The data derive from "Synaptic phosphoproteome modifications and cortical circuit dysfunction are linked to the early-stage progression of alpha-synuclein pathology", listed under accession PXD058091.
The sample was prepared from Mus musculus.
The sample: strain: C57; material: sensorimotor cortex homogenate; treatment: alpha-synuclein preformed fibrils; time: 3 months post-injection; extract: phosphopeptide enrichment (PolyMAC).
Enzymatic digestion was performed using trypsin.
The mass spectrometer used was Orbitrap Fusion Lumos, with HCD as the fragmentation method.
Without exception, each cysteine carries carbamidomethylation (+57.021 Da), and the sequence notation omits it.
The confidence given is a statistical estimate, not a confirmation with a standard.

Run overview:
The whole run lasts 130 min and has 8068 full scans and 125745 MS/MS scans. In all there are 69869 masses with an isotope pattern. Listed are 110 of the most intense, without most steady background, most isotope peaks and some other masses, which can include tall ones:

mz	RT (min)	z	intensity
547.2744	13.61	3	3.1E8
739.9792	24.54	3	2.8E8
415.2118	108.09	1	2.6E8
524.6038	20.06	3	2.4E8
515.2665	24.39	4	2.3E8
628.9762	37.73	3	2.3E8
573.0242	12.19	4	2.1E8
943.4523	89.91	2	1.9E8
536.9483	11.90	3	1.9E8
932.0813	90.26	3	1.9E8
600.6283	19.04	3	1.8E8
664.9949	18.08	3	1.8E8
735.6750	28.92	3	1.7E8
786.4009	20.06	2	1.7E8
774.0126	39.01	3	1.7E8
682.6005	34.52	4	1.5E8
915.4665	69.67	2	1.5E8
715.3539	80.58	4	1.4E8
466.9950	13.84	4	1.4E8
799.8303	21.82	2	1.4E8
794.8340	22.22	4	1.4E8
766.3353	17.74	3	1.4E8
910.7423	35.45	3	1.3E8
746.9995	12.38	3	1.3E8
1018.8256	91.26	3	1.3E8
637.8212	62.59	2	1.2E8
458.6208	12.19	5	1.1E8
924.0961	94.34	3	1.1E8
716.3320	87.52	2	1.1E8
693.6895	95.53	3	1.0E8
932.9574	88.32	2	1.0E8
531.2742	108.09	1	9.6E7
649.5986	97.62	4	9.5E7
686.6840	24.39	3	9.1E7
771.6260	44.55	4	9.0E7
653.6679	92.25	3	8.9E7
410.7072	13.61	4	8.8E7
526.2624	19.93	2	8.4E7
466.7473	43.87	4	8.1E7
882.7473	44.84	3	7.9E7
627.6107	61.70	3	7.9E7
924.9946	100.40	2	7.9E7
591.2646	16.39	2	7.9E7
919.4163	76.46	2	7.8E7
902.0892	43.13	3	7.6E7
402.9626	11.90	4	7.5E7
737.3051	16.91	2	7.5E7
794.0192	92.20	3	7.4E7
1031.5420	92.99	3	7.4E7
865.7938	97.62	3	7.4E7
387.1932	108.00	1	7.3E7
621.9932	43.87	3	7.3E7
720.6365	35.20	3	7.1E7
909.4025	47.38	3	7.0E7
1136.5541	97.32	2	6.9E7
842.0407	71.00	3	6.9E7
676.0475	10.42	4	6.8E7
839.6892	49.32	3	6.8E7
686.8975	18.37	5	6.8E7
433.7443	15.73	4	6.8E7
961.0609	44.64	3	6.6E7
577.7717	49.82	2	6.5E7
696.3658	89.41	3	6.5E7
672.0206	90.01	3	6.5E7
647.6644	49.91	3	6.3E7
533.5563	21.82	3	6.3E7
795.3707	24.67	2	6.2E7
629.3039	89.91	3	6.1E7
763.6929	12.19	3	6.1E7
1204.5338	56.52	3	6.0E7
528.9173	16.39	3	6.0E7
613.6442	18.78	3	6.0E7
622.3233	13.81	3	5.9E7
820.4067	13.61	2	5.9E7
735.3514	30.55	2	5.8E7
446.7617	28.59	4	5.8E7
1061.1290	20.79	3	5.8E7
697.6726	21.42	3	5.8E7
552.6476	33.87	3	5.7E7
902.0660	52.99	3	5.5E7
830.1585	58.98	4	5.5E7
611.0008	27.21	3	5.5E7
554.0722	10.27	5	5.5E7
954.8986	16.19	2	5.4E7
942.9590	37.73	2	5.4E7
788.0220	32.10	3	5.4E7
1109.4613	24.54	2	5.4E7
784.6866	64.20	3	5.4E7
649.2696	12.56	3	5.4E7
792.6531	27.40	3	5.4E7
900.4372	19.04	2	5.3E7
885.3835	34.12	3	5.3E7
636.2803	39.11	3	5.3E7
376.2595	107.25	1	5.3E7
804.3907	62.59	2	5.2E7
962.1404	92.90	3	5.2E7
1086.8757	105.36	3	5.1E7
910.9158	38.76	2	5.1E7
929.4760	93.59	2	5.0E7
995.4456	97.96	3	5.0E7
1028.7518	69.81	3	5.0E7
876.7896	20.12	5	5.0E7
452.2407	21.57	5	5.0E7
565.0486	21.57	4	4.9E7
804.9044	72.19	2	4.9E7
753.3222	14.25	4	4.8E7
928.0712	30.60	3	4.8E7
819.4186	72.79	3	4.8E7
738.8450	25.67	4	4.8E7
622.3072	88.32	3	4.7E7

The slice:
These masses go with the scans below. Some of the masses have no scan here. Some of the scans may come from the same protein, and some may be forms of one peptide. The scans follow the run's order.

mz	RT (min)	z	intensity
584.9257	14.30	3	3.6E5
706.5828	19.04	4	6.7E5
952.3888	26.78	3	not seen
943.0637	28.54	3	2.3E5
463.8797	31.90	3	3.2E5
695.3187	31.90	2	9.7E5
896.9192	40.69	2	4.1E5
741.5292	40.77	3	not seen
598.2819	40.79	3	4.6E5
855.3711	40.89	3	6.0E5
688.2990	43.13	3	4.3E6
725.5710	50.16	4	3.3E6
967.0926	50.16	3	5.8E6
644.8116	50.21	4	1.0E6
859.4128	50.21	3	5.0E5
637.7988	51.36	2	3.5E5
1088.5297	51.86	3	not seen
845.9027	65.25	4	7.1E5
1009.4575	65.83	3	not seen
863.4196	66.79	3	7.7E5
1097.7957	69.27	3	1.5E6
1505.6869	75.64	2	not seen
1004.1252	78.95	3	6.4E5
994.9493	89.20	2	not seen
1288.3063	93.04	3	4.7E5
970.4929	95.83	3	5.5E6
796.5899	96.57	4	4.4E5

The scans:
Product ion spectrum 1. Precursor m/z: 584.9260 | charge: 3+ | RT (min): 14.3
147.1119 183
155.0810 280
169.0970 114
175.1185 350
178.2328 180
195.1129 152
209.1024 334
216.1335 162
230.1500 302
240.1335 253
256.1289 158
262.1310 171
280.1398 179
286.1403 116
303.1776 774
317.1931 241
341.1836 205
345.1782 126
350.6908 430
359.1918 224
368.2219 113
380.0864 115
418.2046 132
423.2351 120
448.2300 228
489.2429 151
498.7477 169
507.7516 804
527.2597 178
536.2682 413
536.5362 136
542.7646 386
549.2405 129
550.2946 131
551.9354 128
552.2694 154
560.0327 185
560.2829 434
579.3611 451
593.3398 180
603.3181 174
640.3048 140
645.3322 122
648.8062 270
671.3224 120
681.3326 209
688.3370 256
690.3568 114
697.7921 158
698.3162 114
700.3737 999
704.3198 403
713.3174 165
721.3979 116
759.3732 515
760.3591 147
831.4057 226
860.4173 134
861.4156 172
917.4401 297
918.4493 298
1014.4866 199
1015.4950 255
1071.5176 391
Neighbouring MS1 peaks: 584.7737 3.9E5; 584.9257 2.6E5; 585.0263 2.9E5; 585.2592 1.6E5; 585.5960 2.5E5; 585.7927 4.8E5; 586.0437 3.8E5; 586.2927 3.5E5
Interpreted peaks: 175.1185 -> y(1)+ | 303.1776 -> y(2)+ | 418.2046 -> y(3)+ | 603.3181 -> y(5)+ | 700.3737 -> y(6)+ | 350.6908 -> y(6)++ | 831.4057 -> y(7)+ | 918.4493 -> y(8)+ | 1015.4950 -> y(9)+ | 697.7921 -> y(12)++ | 230.1500 -> b(2)+ | 359.1918 -> b(3)+ | 286.1403 -> b(5)++ | 542.7646 -> y(10)-H3PO4++ | 648.8062 -> y(12)-H3PO4++ | 713.3174 -> y(13)-H3PO4++ | 341.1836 -> b(3)-H2O+ | 552.2694 -> precursor-H3PO4+++ | 380.0864 -> internal PDS[Phospho]
Hits:
- TKEPDS[Phospho]PSMPGKDQR | 99%

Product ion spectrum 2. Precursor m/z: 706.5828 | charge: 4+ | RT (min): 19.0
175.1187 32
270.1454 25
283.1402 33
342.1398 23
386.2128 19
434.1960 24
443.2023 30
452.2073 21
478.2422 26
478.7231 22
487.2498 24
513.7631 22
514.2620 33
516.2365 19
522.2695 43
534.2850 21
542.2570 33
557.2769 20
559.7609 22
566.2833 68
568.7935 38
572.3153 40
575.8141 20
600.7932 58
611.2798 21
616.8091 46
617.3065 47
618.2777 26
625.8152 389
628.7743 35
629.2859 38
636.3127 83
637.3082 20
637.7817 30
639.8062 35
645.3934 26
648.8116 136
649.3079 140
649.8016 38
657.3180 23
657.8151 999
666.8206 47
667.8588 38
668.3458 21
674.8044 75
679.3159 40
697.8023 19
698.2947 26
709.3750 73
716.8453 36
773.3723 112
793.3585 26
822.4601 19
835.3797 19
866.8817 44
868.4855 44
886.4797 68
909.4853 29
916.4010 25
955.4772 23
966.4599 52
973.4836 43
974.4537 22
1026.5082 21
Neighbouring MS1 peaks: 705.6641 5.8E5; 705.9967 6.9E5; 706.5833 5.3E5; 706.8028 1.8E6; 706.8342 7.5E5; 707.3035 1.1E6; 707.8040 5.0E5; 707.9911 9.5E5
Interpreted peaks: 645.3934 -> y(6)+ | 966.4599 -> y(9)+ | 716.8453 -> y(14)++ | 617.3065 -> y(19)+++ | 618.2777 -> b(7)+ | 452.2073 -> b(10)++ | 974.4537 -> b(11)+ | 516.2365 -> b(12)++ | 559.7609 -> b(13)++ | 868.4855 -> y(9)-H3PO4+ | 575.8141 -> y(12)-H3PO4++ | 667.8588 -> y(14)-H3PO4++ | 955.4772 -> y(21)-H3PO4++ | 443.2023 -> b(10)-H2O++ | 478.7231 -> b(11)-H2O++ | 637.7817 -> b(15)-H2O++
Hits:
- GAHAHSGPTSAGSSSVPSPGQPGS[Phospho]PSVSKK | 85%

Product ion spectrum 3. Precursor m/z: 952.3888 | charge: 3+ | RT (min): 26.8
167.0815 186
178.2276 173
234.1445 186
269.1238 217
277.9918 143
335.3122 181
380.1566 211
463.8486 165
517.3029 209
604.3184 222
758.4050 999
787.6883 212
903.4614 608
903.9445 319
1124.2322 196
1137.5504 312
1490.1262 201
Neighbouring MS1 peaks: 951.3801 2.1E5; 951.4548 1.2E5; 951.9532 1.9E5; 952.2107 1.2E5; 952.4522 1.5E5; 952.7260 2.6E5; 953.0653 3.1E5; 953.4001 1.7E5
Interpreted peaks: -
Hits: no peptide assigned

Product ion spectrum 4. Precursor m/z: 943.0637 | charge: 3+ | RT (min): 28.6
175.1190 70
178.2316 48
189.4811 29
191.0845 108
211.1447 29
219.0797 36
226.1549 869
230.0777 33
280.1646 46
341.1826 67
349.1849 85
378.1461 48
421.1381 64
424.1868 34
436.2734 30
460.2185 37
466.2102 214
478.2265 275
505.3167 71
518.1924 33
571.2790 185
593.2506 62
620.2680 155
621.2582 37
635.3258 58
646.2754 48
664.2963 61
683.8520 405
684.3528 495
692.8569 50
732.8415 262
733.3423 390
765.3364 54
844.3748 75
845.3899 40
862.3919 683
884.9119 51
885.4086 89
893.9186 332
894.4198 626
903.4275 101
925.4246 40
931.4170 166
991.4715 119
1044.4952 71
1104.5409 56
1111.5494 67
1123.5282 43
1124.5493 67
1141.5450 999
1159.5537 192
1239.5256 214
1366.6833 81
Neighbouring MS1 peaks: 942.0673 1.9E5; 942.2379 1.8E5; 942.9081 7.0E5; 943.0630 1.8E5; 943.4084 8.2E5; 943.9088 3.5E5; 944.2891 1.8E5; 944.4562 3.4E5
Interpreted peaks: 175.1190 -> y(1)+ | 349.1849 -> y(3)+ | 478.2265 -> y(4)+ | 593.2506 -> y(5)+ | 664.2963 -> y(6)+ | 765.3364 -> y(7)+ | 862.3919 -> y(8)+ | 1239.5256 -> y(11)+ | 620.2680 -> y(11)++ | 732.8415 -> y(13)++ | 460.2185 -> y(4)-H2O+ | 646.2754 -> y(6)-H2O+ | 844.3748 -> y(8)-H2O+ | 931.4170 -> y(9)-H3PO4+ | 466.2102 -> y(9)-H3PO4++ | 1044.4952 -> y(10)-H3PO4+ | 1141.5450 -> y(11)-H3PO4+ | 571.2790 -> y(11)-H3PO4++ | 635.3258 -> y(12)-H3PO4++ | 683.8520 -> y(13)-H3PO4++ | 893.9186 -> y(17)-H3PO4++ | 191.0845 -> internal SM-CO | 211.1447 -> internal PL | 219.0797 -> internal SM | 226.1549 -> internal PK | 341.1826 -> internal DPK | 378.1461 -> internal PLS[Phospho] | 421.1381 -> internal SMSD | 684.3528 -> y(13)-H3PO4++ M+1 | 733.3423 -> y(13)++ M+1 | 894.4198 -> y(17)-H3PO4++ M+1
Hits:
- T[Phospho]AKM[Oxidation]MQRSMSDPKPLS[Phospho]PTADESSR | 35%
- T[Phospho]AKMM[Oxidation]QRSMSDPKPLS[Phospho]PTADESSR | 35%
- T[Phospho]AKMMQRSM[Oxidation]SDPKPLS[Phospho]PTADESSR | 15%
- TAKM[Oxidation]MQRS[Phospho]MSDPKPLS[Phospho]PTADESSR | 5%

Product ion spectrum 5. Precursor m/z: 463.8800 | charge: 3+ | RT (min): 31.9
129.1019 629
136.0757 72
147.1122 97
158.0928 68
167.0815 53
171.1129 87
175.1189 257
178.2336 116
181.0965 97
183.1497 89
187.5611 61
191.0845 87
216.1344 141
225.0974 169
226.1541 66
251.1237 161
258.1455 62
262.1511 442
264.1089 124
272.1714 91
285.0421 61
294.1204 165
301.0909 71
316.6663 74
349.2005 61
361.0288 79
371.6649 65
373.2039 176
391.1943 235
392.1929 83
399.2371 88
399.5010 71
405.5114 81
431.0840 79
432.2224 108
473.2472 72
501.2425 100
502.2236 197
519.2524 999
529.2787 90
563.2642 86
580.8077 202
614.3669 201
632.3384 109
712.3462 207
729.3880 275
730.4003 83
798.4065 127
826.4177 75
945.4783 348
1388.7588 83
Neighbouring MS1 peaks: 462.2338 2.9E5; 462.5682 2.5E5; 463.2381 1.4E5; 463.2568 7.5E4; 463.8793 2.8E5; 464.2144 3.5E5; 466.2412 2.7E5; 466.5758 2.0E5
Interpreted peaks: 175.1189 -> y(1)+ | 262.1511 -> y(2)+ | 391.1943 -> y(3)+ | 519.2524 -> y(4)+ | 632.3384 -> y(5)+ | 729.3880 -> y(6)+ | 158.0928 -> y(1)-NH3+ | 501.2425 -> y(4)-H2O+ | 502.2236 -> y(4)-NH3+ | 251.1237 -> y(4)-H2O++ | 798.4065 -> y(7)-H3PO4+ | 945.4783 -> y(8)-H3PO4+ | 473.2472 -> y(8)-H3PO4++ | 580.8077 -> y(10)-H3PO4++ | 563.2642 -> b(5)-H3PO4+ | 191.0845 -> a(2)+ | 216.1344 -> internal SK
Hits:
- MSKFS[Phospho]PIQESR | 98%

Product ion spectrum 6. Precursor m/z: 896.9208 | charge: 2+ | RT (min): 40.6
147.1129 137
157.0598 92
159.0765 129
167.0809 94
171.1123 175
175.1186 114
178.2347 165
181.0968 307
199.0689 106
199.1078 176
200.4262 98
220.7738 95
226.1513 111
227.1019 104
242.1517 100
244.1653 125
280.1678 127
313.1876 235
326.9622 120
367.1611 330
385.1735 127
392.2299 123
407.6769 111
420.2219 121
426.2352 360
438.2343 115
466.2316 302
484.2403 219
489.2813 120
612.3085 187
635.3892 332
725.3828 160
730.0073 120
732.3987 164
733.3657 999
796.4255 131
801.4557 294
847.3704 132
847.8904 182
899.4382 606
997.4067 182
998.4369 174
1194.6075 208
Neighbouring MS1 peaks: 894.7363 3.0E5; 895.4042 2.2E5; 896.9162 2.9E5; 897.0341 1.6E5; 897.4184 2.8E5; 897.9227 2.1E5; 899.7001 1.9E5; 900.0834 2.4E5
Interpreted peaks: 147.1129 -> y(1)+ | 244.1653 -> y(2)+ | 733.3657 -> y(6)+ | 997.4067 -> y(8)+ | 385.1735 -> b(4)+ | 484.2403 -> b(5)+ | 725.3828 -> b(7)+ | 796.4255 -> b(8)+ | 313.1876 -> y(3)-H3PO4+ | 635.3892 -> y(6)-H3PO4+ | 899.4382 -> y(8)-H3PO4+ | 367.1611 -> b(4)-H2O+ | 466.2316 -> b(5)-H2O+ | 159.0765 -> a(2)+ | 171.1123 -> internal PT-CO | 181.0968 -> internal PT-H2O | 199.1078 -> internal PT | 242.1517 -> internal QL | 426.2352 -> internal PTVQ
Hits:
- ADPTVQLAPS[Phospho]PPKS[Phospho]PK | 99%

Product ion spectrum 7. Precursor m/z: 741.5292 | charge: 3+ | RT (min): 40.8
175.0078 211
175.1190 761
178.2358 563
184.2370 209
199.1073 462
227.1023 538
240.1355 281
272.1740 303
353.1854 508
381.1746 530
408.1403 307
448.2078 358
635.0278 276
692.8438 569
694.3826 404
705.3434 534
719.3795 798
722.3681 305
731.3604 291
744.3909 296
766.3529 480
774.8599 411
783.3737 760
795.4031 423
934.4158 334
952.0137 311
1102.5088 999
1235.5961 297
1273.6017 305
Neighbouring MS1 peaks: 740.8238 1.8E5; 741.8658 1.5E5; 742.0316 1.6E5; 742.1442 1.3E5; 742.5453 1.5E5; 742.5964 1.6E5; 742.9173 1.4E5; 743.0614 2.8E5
Interpreted peaks: -
Hits: not identified

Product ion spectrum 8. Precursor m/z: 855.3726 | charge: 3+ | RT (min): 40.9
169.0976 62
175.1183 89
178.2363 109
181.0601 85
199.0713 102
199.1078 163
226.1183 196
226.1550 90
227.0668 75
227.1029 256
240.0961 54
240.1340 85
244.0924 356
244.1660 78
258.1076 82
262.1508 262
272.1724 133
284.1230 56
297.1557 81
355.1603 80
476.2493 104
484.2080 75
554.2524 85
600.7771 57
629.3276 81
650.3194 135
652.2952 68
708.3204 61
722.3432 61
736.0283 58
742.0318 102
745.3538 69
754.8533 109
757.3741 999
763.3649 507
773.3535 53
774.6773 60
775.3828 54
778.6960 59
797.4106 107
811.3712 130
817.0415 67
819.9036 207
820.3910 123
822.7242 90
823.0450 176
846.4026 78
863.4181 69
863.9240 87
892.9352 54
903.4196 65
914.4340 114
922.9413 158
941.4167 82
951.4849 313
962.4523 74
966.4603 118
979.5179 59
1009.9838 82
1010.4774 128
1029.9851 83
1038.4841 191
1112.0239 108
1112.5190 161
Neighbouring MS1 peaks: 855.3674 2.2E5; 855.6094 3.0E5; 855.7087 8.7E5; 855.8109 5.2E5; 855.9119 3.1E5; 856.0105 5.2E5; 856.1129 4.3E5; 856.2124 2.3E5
Interpreted peaks: 175.1183 -> y(1)+ | 262.1508 -> y(2)+ | 600.7771 -> y(9)++ | 650.3194 -> y(10)++ | 763.3649 -> y(12)++ | 819.9036 -> y(13)++ | 863.4181 -> y(14)++ | 244.0924 -> b(2)+ | 754.8533 -> y(12)-NH3++ | 922.9413 -> y(15)-H2O++ | 966.4603 -> y(16)-H3PO4++ | 1009.9838 -> y(17)-H3PO4++ | 1112.0239 -> y(19)-H3PO4++ | 227.0668 -> b(2)-NH3+ | 941.4167 -> b(9)-H3PO4+ | 554.2524 -> internal HMRE | 863.9240 -> y(14)++ M+1 | 1010.4774 -> y(17)-H3PO4++ M+1 | 1112.5190 -> y(19)-H3PO4++ M+1
Hits:
- DQFGSS[Phospho]HSLPEVQQHMREESR | 55%
- DQFGSSHS[Phospho]LPEVQQHMREESR | 35%
- DQFGS[Phospho]SHSLPEVQQHMREESR | 5%

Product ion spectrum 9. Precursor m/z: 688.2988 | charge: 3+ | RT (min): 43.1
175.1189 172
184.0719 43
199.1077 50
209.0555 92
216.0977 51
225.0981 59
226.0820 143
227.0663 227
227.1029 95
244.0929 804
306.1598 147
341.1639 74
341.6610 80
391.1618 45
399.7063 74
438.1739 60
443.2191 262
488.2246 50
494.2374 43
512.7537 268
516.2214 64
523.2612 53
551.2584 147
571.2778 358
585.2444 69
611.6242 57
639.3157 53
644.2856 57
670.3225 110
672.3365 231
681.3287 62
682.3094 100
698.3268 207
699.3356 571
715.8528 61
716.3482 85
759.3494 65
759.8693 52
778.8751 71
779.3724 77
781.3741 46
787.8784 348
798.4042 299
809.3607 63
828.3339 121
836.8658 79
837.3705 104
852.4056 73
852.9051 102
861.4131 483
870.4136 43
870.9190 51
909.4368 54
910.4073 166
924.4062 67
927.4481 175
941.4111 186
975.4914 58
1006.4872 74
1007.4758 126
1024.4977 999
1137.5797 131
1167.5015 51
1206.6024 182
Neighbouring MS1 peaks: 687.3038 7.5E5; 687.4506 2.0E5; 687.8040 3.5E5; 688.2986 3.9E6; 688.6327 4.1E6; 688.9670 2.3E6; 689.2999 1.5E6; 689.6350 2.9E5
Interpreted peaks: 175.1189 -> y(1)+ | 306.1598 -> y(2)+ | 443.2191 -> y(3)+ | 571.2778 -> y(4)+ | 699.3356 -> y(5)+ | 798.4042 -> y(6)+ | 399.7063 -> y(6)++ | 927.4481 -> y(7)+ | 1024.4977 -> y(8)+ | 512.7537 -> y(8)++ | 1137.5797 -> y(9)+ | 836.8658 -> y(14)++ | 910.4073 -> y(15)++ | 244.0929 -> b(2)+ | 391.1618 -> b(3)+ | 682.3094 -> y(5)-NH3+ | 341.6610 -> y(5)-NH3++ | 781.3741 -> y(6)-NH3+ | 909.4368 -> y(7)-H2O+ | 1006.4872 -> y(8)-H2O+ | 1007.4758 -> y(8)-NH3+ | 1206.6024 -> y(10)-H3PO4+ | 644.2856 -> y(10)-NH3++ | 672.3365 -> y(11)-H3PO4++ | 715.8528 -> y(12)-H3PO4++ | 787.8784 -> y(14)-H3PO4++ | 861.4131 -> y(15)-H3PO4++ | 226.0820 -> b(2)-H2O+ | 227.0663 -> b(2)-NH3+ | 828.3339 -> b(8)-H3PO4+ | 941.4111 -> b(9)-H3PO4+ | 1167.5015 -> b(11)-H3PO4+ | 216.0977 -> a(2)+ | 199.1077 -> internal PE-CO | 225.0981 -> internal SH | 227.1029 -> internal PE | 716.3482 -> y(12)-H3PO4++ M+1 | 837.3705 -> y(14)++ M+1
Hits:
- DQFGSSHS[Phospho]LPEVQQHMR | 98%

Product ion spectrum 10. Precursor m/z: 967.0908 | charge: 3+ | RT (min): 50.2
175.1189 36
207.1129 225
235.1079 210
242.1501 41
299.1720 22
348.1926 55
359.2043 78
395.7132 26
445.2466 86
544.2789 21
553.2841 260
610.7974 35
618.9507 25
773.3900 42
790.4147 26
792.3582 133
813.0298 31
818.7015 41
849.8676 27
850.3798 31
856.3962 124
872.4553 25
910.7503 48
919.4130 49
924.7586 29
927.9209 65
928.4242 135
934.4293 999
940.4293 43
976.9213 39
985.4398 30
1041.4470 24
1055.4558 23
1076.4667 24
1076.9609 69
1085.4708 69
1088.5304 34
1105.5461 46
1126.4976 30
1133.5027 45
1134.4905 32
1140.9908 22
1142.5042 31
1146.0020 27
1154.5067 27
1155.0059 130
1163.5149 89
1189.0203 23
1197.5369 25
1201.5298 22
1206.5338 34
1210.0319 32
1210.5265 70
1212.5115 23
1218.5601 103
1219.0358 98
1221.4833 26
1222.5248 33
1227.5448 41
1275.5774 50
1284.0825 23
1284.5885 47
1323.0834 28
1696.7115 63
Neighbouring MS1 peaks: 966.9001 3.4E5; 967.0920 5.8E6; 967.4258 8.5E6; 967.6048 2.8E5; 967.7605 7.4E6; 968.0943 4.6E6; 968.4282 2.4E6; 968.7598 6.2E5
Interpreted peaks: 175.1189 -> y(1)+ | 359.2043 -> y(3)+ | 790.4147 -> y(7)+ | 395.7132 -> y(7)++ | 445.2466 -> y(8)++ | 553.2841 -> y(10)++ | 610.7974 -> y(11)++ | 976.9213 -> y(16)++ | 1212.5115 -> y(21)++ | 235.1079 -> b(2)+ | 348.1926 -> b(3)+ | 773.3900 -> y(7)-NH3+ | 872.4553 -> y(8)-NH3+ | 1088.5304 -> y(10)-NH3+ | 544.2789 -> y(10)-H2O++ | 792.3582 -> y(14)-H3PO4++ | 849.8676 -> y(15)-H3PO4++ | 927.9209 -> y(16)-H3PO4++ | 985.4398 -> y(17)-H3PO4++ | 1085.4708 -> y(19)-H3PO4++ | 1163.5149 -> y(21)-H3PO4++ | 1227.5448 -> y(22)-H3PO4++ | 207.1129 -> a(2)+ | 934.4293 -> precursor-H3PO4+++ | 242.1501 -> internal LQ | 299.1720 -> internal LQG | 928.4242 -> y(16)-H3PO4++ M+1
Hits:
- AYLQGVAEDRDYMS[Phospho]DSEVSSTRPSR | 99%

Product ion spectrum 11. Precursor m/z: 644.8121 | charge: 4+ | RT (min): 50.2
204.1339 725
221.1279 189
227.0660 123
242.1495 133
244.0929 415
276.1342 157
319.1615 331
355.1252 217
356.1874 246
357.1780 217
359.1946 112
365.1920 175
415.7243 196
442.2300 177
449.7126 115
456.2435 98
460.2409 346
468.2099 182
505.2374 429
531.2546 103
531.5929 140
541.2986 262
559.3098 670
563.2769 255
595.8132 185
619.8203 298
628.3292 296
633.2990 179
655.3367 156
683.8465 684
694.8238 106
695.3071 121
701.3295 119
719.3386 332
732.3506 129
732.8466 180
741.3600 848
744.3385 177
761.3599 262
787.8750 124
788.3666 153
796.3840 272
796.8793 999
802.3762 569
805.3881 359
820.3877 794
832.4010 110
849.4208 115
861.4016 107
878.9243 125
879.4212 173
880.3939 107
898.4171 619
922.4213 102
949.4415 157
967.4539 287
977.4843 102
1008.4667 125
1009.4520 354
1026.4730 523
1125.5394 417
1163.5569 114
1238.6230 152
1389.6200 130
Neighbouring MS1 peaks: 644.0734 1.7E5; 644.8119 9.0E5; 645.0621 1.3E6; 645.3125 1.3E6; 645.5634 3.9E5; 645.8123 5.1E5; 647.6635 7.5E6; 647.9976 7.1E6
Interpreted peaks: 204.1339 -> y(2)+ | 319.1615 -> y(3)+ | 505.2374 -> y(4)+ | 633.2990 -> y(5)+ | 761.3599 -> y(6)+ | 898.4171 -> y(7)+ | 449.7126 -> y(7)++ | 1026.4730 -> y(8)+ | 1125.5394 -> y(9)+ | 563.2769 -> y(9)++ | 1238.6230 -> y(10)+ | 619.8203 -> y(10)++ | 655.3367 -> y(11)++ | 683.8465 -> y(12)++ | 741.3600 -> y(13)++ | 805.3881 -> y(14)++ | 878.9243 -> y(15)++ | 1009.4520 -> y(17)++ | 359.1946 -> b(3)+ | 460.2409 -> b(4)+ | 559.3098 -> b(5)+ | 719.3386 -> b(6)+ | 820.3877 -> b(7)+ | 967.4539 -> b(8)+ | 744.3385 -> y(6)-NH3+ | 1008.4667 -> y(8)-H2O+ | 732.3506 -> y(13)-H2O++ | 732.8466 -> y(13)-NH3++ | 796.3840 -> y(14)-H2O++ | 796.8793 -> y(14)-NH3++ | 442.2300 -> b(4)-H2O+ | 541.2986 -> b(5)-H2O+ | 701.3295 -> b(6)-H2O+ | 802.3762 -> b(7)-H2O+ | 949.4415 -> b(8)-H2O+ | 242.1495 -> internal GAL | 244.0929 -> internal QD | 276.1342 -> internal FQ | 357.1780 -> internal DGAL | 365.1920 -> internal VQH | 879.4212 -> y(15)++ M+1
Hits:
- KTETVCTFQDGALVQHQQWDGK | 99%

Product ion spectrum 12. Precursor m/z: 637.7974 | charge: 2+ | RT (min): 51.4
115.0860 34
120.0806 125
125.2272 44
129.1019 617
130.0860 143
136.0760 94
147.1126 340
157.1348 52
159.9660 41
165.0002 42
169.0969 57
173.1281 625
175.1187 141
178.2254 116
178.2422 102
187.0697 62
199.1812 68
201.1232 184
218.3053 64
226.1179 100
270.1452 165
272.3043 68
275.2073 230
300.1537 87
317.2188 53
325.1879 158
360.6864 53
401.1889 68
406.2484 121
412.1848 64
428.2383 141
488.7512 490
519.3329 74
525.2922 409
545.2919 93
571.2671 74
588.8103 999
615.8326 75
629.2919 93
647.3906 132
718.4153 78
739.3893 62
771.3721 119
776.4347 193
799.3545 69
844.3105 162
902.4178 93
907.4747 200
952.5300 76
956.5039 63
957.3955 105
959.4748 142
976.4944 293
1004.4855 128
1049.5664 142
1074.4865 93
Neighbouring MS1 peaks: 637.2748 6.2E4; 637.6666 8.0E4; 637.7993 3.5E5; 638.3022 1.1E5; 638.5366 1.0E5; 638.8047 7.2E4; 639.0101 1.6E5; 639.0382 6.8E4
Interpreted peaks: 147.1126 -> y(1)+ | 275.2073 -> y(2)+ | 406.2484 -> y(3)+ | 519.3329 -> y(4)+ | 647.3906 -> y(5)+ | 776.4347 -> y(6)+ | 907.4747 -> y(7)+ | 201.1232 -> b(2)+ | 129.1019 -> y(1)-H2O+ | 130.0860 -> y(1)-NH3+ | 976.4944 -> y(8)-H3PO4+ | 488.7512 -> y(8)-H3PO4++ | 545.2919 -> y(9)-H3PO4++ | 270.1452 -> b(3)-H3PO4+ | 401.1889 -> b(4)-H3PO4+ | 771.3721 -> b(7)-H3PO4+ | 902.4178 -> b(8)-H3PO4+ | 173.1281 -> a(2)+ | 588.8103 -> precursor-H3PO4++
Hits:
- SIS[Phospho]MEQLMKK | 99%

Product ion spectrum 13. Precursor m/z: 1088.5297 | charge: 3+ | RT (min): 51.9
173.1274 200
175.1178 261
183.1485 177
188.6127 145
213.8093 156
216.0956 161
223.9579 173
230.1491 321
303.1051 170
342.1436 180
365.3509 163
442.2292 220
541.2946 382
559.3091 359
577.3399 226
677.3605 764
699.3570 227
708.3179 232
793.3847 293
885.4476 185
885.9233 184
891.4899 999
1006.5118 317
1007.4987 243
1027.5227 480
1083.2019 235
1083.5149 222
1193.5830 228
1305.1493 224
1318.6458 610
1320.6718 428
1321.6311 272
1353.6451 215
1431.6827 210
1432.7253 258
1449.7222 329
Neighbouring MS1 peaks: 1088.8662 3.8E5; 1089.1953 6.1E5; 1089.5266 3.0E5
Against scan 11, the neutral mass is about 687.35 Da heavier. Shared peaks include scan 11's b(5)+. Shifted by that mass, divided by the ion's charge: scan 11's y(2)+ to 891.4899 (y(8)+ here), y(3)+ to 1006.5118 (y(9)+ here), y(5)+ to 1320.6718 (y(11)+ here), y(7)++ to 793.3847 (y(13)++ here), y(12)++ to 1027.5227 (y(18)++ here).
Interpreted peaks: 175.1178 -> y(1)+ | 577.3399 -> y(5)+ | 891.4899 -> y(8)+ | 1006.5118 -> y(9)+ | 1320.6718 -> y(11)+ | 793.3847 -> y(13)++ | 1027.5227 -> y(18)++ | 230.1491 -> b(2)+ | 559.3091 -> b(5)+ | 1431.6827 -> y(12)-NH3+ | 442.2292 -> b(4)-H2O+ | 541.2946 -> b(5)-H2O+
Hits:
- KTETVCTFQDGALVQHQQWDGKESTITR | 90%

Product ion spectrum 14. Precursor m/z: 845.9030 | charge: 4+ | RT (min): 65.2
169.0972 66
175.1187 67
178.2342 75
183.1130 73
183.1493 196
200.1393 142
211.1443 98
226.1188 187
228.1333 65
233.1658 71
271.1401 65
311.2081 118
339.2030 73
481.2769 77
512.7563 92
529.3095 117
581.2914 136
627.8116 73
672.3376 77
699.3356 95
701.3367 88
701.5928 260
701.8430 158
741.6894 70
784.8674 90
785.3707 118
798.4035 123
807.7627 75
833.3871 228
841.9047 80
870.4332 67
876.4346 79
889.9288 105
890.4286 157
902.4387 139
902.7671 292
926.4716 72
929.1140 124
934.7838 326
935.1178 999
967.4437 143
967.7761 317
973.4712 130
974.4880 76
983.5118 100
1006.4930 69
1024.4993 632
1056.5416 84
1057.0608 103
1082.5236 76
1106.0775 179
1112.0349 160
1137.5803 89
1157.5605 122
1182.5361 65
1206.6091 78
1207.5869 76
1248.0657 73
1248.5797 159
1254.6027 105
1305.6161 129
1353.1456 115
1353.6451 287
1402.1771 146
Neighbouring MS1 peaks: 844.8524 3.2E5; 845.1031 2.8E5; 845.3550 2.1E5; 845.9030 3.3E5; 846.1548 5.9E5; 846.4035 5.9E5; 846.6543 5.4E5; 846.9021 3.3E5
Relative to scan 9, this peptide measures about 1317.71 Da heavier. Recurring here: that scan's y(1)+, y(5)+, y(6)+, y(8)+, y(8)++ and y(9)+.
Interpreted peaks: 175.1187 -> y(1)+ | 699.3356 -> y(5)+ | 798.4035 -> y(6)+ | 1024.4993 -> y(8)+ | 512.7563 -> y(8)++ | 1137.5803 -> y(9)+ | 967.4437 -> y(25)+++ | 271.1401 -> b(4)+ | 481.2769 -> b(6)+ | 1006.4930 -> y(8)-H2O+ | 1206.6091 -> y(10)-H3PO4+ | 672.3376 -> y(11)-H3PO4++ | 1353.1456 -> y(24)-H3PO4++ | 967.7761 -> y(25)+++ M+1 | 1353.6451 -> y(24)-H3PO4++ M+1
Hits:
- AAAGPLPPISADTRDQFGSSHS[Phospho]LPEVQQHMR | 60%
- AAAGPLPPIS[Phospho]ADTRDQFGSSHSLPEVQQHMR | 10%
- AAAGPLPPISADTRDQFGSS[Phospho]HSLPEVQQHMR | 5%
- AAAGPLPPISADT[Phospho]RDQFGSSHSLPEVQQHMR | 5%

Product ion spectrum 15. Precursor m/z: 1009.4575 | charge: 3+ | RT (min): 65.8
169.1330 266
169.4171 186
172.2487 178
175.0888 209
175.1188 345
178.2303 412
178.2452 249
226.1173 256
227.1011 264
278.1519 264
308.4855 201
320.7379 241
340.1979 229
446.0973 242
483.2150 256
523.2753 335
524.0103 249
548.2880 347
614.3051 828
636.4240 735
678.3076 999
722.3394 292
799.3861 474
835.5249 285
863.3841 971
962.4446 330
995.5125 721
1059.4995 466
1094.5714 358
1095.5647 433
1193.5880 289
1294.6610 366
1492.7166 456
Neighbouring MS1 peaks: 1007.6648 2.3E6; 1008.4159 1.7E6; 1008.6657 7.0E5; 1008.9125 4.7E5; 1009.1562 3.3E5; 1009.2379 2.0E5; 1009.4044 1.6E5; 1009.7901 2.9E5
Interpreted peaks: 175.1188 -> y(1)+ | 678.3076 -> y(6)+ | 863.3841 -> y(8)+ | 962.4446 -> y(9)+ | 1059.4995 -> y(10)+ | 636.4240 -> b(6)+ | 835.5249 -> b(8)+ | 1294.6610 -> b(12)+ | 614.3051 -> y(6)-CH4SO+ | 799.3861 -> y(8)-CH4SO+ | 995.5125 -> y(10)-CH4SO+ | 1492.7166 -> b(14)-H3PO4+
Hits:
- GRIPIVAQNSEEES[Phospho]PLS[Phospho]PVGQPM[Oxidation]GMAR | 50%
- GRIPIVAQNSEEES[Phospho]PLS[Phospho]PVGQPMGM[Oxidation]AR | 35%

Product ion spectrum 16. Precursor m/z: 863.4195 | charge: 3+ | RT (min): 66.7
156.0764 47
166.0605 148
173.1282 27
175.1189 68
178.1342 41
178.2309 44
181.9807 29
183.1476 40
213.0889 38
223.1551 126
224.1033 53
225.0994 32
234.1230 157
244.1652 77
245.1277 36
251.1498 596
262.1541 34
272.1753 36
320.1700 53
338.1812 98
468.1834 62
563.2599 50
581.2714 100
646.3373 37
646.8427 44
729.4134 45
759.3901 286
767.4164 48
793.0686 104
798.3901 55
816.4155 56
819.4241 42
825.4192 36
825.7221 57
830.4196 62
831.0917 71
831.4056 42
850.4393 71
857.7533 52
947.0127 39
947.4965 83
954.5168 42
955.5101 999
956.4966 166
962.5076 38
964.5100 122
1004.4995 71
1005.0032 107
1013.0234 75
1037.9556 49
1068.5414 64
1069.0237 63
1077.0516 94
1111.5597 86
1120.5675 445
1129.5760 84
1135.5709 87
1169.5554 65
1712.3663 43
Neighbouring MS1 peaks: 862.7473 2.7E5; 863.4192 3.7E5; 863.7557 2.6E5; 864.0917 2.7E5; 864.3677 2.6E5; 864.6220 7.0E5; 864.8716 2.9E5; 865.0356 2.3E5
Interpreted peaks: 175.1189 -> y(1)+ | 262.1541 -> y(2)+ | 816.4155 -> y(7)+ | 1135.5709 -> y(10)+ | 646.3373 -> y(11)++ | 759.3901 -> y(13)++ | 1004.4995 -> y(17)++ | 1169.5554 -> y(20)++ | 825.7221 -> y(21)+++ | 251.1498 -> b(2)+ | 338.1812 -> b(3)+ | 581.2714 -> b(5)+ | 245.1277 -> y(2)-NH3+ | 850.4393 -> y(15)-H3PO4++ | 955.5101 -> y(17)-H3PO4++ | 1013.0234 -> y(18)-H3PO4++ | 1077.0516 -> y(19)-H3PO4++ | 1120.5675 -> y(20)-H3PO4++ | 320.1700 -> b(3)-H2O+ | 563.2599 -> b(5)-H2O+ | 223.1551 -> a(2)+ | 857.7533 -> precursor-NH3+++ | 213.0889 -> internal DP | 225.0994 -> internal HS | 468.1834 -> internal HSQD | 646.8427 -> y(11)++ M+1 | 1005.0032 -> y(17)++ M+1
Hits:
- LHSQDPLLS[Phospho]PERTAFPEQSLSR | 99%

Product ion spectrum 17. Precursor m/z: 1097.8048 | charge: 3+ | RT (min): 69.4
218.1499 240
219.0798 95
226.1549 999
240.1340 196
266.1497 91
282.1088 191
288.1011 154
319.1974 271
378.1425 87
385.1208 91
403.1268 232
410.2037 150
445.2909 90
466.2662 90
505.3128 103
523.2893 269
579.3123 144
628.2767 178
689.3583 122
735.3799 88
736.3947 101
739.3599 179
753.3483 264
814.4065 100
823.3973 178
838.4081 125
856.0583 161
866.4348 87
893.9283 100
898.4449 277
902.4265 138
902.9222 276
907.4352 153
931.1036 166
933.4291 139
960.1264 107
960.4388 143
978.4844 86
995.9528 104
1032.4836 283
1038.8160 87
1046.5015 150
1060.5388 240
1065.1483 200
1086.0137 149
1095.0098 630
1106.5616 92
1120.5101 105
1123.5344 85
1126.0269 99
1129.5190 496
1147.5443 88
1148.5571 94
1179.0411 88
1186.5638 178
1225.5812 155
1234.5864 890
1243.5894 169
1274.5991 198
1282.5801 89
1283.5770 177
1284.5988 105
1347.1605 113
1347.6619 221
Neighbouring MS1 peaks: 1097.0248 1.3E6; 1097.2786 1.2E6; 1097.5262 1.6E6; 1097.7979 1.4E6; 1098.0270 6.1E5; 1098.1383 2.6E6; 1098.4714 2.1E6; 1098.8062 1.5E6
Interpreted peaks: 218.1499 -> y(2)+ | 319.1974 -> y(3)+ | 466.2662 -> y(4)+ | 523.2893 -> y(5)+ | 739.3599 -> y(7)+ | 902.4265 -> y(8)+ | 1274.5991 -> y(11)+ | 838.4081 -> y(15)++ | 902.9222 -> y(16)++ | 960.4388 -> y(17)++ | 995.9528 -> y(18)++ | 1095.0098 -> y(20)++ | 1283.5770 -> y(23)++ | 219.0798 -> b(2)+ | 893.9283 -> y(16)-H2O++ | 1086.0137 -> y(20)-H2O++ | 1129.5190 -> y(21)-H3PO4++ | 1234.5864 -> y(23)-H3PO4++ | 1347.1605 -> y(25)-H3PO4++ | 288.1011 -> b(3)-H3PO4+ | 403.1268 -> b(4)-H3PO4+ | 628.2767 -> b(6)-H3PO4+ | 1065.1483 -> precursor-H3PO4+++ | 226.1549 -> internal PK | 378.1425 -> internal PLS[Phospho] | 1347.6619 -> y(25)-H3PO4++ M+1
Hits:
- SMS[Phospho]DPKPLS[Phospho]PTADESSRAPFQYSEGFTAK | 90%
- S[Phospho]MSDPKPLS[Phospho]PTADESSRAPFQYSEGFTAK | 5%

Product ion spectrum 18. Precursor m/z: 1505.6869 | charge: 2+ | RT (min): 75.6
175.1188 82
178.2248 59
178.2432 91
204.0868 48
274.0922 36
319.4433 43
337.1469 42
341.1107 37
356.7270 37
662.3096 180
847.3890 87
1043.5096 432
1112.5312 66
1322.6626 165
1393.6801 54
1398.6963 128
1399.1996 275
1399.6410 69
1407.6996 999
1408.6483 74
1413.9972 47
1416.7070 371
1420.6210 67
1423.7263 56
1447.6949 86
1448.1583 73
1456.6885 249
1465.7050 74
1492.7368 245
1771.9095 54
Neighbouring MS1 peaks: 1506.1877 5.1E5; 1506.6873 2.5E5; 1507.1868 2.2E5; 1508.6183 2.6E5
Interpreted peaks: 175.1188 -> y(1)+ | 662.3096 -> y(6)+ | 847.3890 -> y(8)+ | 1043.5096 -> y(10)+ | 1423.7263 -> b(13)+ | 1112.5312 -> y(11)-H3PO4+ | 1322.6626 -> y(13)-H3PO4+ | 1492.7368 -> b(14)-H3PO4+ | 1456.6885 -> precursor-H3PO4++
Hits:
- GRIPIVAQNSEEES[Phospho]PLS[Phospho]PVGQPMGMAR | 85%

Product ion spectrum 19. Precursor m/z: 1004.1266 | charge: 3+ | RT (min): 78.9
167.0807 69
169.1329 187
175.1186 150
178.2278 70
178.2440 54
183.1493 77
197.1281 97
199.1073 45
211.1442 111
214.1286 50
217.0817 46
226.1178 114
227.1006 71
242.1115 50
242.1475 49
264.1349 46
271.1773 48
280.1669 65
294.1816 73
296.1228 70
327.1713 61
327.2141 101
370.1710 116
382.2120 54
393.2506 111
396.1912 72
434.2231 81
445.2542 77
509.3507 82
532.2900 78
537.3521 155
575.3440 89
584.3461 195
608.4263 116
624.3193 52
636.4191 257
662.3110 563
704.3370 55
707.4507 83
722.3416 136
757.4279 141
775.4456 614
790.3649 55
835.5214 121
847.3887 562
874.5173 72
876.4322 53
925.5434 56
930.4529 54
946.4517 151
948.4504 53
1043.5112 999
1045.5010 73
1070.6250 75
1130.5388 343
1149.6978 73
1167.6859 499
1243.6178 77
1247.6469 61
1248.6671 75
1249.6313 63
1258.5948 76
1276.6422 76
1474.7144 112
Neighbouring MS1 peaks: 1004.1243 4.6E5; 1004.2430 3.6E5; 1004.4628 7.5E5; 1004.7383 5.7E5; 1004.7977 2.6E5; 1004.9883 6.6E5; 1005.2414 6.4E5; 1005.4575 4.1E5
Same neutral mass as scan 18, in a different charge state, but 3 min later. A modification may sit on another residue here, which would move the fragments between the two sites. Recurring here: scan 18's y(1)+, y(6)+, y(8)+ and y(10)+.
Interpreted peaks: 175.1186 -> y(1)+ | 434.2231 -> y(4)+ | 662.3110 -> y(6)+ | 790.3649 -> y(7)+ | 847.3887 -> y(8)+ | 946.4517 -> y(9)+ | 1043.5112 -> y(10)+ | 1130.5388 -> y(11)+ | 1243.6178 -> y(12)+ | 214.1286 -> b(2)+ | 327.2141 -> b(3)+ | 537.3521 -> b(5)+ | 636.4191 -> b(6)+ | 707.4507 -> b(7)+ | 835.5214 -> b(8)+ | 1276.6422 -> b(12)-H3PO4+ | 608.4263 -> a(6)+ | 169.1329 -> internal PV-CO | 183.1493 -> internal IP-CO | 197.1281 -> internal PV | 211.1442 -> internal IP | 226.1178 -> internal QP
Hits:
- GRIPIVAQNS[Phospho]EEES[Phospho]PLSPVGQPMGMAR | 98%

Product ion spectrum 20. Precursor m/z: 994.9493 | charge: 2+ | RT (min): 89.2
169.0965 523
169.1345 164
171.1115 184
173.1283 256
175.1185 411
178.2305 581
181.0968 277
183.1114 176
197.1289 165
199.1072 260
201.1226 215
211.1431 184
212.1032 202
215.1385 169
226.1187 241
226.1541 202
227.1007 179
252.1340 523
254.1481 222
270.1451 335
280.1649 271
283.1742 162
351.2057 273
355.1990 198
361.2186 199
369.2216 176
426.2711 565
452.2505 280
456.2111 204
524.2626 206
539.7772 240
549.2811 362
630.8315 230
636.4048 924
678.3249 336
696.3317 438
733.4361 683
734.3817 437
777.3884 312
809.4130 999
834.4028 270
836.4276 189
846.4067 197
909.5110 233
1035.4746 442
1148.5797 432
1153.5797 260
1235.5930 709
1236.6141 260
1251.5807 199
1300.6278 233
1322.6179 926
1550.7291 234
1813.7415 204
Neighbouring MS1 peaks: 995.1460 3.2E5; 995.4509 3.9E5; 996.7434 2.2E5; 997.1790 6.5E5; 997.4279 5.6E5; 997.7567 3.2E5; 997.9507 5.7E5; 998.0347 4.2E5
Interpreted peaks: 175.1185 -> y(1)+ | 361.2186 -> y(3)+ | 549.2811 -> y(5)+ | 678.3249 -> y(6)+ | 777.3884 -> y(7)+ | 1035.4746 -> y(9)+ | 1235.5930 -> y(11)+ | 1322.6179 -> y(12)+ | 1550.7291 -> y(14)+ | 254.1481 -> b(3)-H2O+ | 456.2111 -> b(5)-H3PO4+
Hits:
- ASLS[Phospho]DLSSLEEVEGMSVR | 50%
- AS[Phospho]LSDLSSLEEVEGMSVR | 45%

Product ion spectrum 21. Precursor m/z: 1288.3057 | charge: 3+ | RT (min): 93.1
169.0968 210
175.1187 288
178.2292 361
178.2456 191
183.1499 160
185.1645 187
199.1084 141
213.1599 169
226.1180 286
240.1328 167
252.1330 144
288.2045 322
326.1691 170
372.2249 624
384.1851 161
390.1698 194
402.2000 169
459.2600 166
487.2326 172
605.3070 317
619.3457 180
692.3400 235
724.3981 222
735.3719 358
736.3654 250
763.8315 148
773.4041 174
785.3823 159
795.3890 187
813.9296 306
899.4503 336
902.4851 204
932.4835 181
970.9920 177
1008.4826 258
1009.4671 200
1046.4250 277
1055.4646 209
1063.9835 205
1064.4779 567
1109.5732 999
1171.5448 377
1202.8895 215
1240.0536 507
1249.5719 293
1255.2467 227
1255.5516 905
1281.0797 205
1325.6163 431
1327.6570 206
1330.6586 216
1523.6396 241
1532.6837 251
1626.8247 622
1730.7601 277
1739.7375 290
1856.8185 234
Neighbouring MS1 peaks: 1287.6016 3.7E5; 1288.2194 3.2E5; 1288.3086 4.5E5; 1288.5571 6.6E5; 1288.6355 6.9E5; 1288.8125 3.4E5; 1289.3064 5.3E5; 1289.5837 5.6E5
Interpreted peaks: 372.2249 -> y(3)+ | 459.2600 -> y(4)+ | 899.4503 -> y(8)+ | 1109.5732 -> y(10)+ | 619.3457 -> y(11)++ | 1626.8247 -> y(14)+ | 813.9296 -> y(14)++ | 213.1599 -> b(2)+ | 785.3823 -> y(7)-NH3+ | 185.1645 -> a(2)+ | 326.1691 -> internal LPD | 390.1698 -> internal PYE | 605.3070 -> internal PGHALE
Hits:
- VLYSPIS[Phospho]PLS[Phospho]PGHALEPAFVPYEKPLPDDISPQK picked at isotope +1 | 20%
- VLYS[Phospho]PISPLS[Phospho]PGHALEPAFVPYEKPLPDDISPQK picked at isotope +1 | 20%
- VLYS[Phospho]PIS[Phospho]PLSPGHALEPAFVPYEKPLPDDISPQK picked at isotope +1 | 15%

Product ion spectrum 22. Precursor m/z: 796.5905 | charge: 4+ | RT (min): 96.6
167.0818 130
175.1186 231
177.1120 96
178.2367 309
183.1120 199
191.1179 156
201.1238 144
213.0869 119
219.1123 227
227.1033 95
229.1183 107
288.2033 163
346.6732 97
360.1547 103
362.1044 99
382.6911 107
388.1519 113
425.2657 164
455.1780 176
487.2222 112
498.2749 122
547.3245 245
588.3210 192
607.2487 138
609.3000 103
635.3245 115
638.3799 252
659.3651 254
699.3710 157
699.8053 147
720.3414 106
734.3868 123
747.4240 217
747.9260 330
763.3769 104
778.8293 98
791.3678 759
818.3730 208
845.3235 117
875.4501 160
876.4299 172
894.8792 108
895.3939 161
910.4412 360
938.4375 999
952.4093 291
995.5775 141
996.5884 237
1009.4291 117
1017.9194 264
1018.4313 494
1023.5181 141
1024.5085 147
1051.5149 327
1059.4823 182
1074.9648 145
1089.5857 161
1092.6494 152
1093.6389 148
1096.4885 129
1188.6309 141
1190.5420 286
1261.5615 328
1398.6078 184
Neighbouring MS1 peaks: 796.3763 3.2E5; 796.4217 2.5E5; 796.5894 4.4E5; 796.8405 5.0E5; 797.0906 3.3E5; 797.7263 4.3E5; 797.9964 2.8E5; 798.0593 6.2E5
Interpreted peaks: 175.1186 -> y(1)+ | 288.2033 -> y(2)+ | 425.2657 -> y(3)+ | 588.3210 -> y(4)+ | 659.3651 -> y(5)+ | 875.4501 -> y(7)+ | 607.2487 -> b(5)+ | 720.3414 -> b(6)+ | 791.3678 -> b(7)+ | 938.4375 -> b(8)+ | 1051.5149 -> b(9)+ | 487.2222 -> y(8)-NH3++ | 1059.4823 -> y(9)-H3PO4+ | 1190.5420 -> y(10)-H3PO4+ | 1261.5615 -> y(11)-H3PO4+ | 1398.6078 -> y(12)-H3PO4+ | 699.8053 -> y(12)-H3PO4++ | 894.8792 -> y(15)-H3PO4++ | 952.4093 -> y(16)-H3PO4++ | 1017.9194 -> y(17)-H3PO4++ | 763.3769 -> a(7)+ | 910.4412 -> a(8)+ | 191.1179 -> internal AF-CO | 201.1238 -> internal DI-CO | 219.1123 -> internal AF | 229.1183 -> internal DI | 362.1044 -> internal MDD
Hits:
- GYDRDIAFIMDDFQHAMS[Phospho]DSEAYHLR | 85%
- GYDRDIAFIMDDFQHAMSDS[Phospho]EAYHLR | 10%

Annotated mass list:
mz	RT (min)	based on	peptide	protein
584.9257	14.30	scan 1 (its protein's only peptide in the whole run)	TKEPDS[Phospho]PSMPGKDQR	Rai1 (rests on one peptide)
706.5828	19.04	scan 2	GAHAHSGPTSAGSSSVPSPGQPGS[Phospho]PSVSKK	Pclo
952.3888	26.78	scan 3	unassigned	-
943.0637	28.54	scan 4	T[Phospho]AKM[Oxidation]MQRSMSDPKPLS[Phospho]PTADESSR (site uncertain)	Pclo
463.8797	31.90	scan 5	MSKFS[Phospho]PIQESR	Pclo
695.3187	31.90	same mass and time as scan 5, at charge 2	MSKFS[Phospho]PIQESR	Pclo
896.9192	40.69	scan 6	ADPTVQLAPS[Phospho]PPKS[Phospho]PK	Pclo
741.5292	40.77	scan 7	unassigned	-
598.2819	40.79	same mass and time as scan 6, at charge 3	ADPTVQLAPS[Phospho]PPKS[Phospho]PK	Pclo
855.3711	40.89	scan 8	DQFGSS[Phospho]HSLPEVQQHMREESR (site uncertain)	Pclo
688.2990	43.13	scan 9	DQFGSSHS[Phospho]LPEVQQHMR	Pclo
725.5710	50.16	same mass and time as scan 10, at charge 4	AYLQGVAEDRDYMS[Phospho]DSEVSSTRPSR	Pclo
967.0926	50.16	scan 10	AYLQGVAEDRDYMS[Phospho]DSEVSSTRPSR	Pclo
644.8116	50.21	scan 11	KTETVCTFQDGALVQHQQWDGK	Fabp5
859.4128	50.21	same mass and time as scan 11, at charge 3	KTETVCTFQDGALVQHQQWDGK	Fabp5
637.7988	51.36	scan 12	SIS[Phospho]MEQLMKK	Pclo
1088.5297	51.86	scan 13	KTETVCTFQDGALVQHQQWDGKESTITR	Fabp5
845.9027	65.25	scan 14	AAAGPLPPISADTRDQFGSSHS[Phospho]LPEVQQHMR (site uncertain)	Pclo
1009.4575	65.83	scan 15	GRIPIVAQNSEEES[Phospho]PLS[Phospho]PVGQPM[Oxidation]GMAR (site uncertain)	Pclo
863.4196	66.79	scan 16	LHSQDPLLS[Phospho]PERTAFPEQSLSR	Shisa6
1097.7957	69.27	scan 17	SMS[Phospho]DPKPLS[Phospho]PTADESSRAPFQYSEGFTAK (site uncertain)	Pclo
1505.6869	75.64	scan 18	GRIPIVAQNSEEES[Phospho]PLS[Phospho]PVGQPMGMAR	Pclo
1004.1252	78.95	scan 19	GRIPIVAQNS[Phospho]EEES[Phospho]PLSPVGQPMGMAR	Pclo
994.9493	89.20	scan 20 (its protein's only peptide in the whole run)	ASLS[Phospho]DLSSLEEVEGMSVR (site uncertain)	Rnf34 (rests on one peptide)
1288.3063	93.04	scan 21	VLYSPIS[Phospho]PLS[Phospho]PGHALEPAFVPYEKPLPDDISPQK picked at isotope +1 (only a guess)	Pclo, if the peptide is right
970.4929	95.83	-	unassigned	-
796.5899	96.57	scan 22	GYDRDIAFIMDDFQHAMS[Phospho]DSEAYHLR (site uncertain)	Pclo

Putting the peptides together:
- Scans 2, 4, 5, 6, 8, 9, 10, 12, 14, 15, 17, 18, 19 and 22: 12 peptides of Protein piccolo (Pclo, Q9QYX7). These scans cover residues 3536-3551, 3601-3636, 3750-3774, 4128-4138, 4277-4338, 4341-4366, 4575-4604 and 4704-4713 of its 5068 residues. Scan 21 may belong here too.
- Scans 11 and 13: 2 peptides of Fatty acid-binding protein 5 (Fabp5, Q05816). These scans cover residues 82-109 of its 135 residues.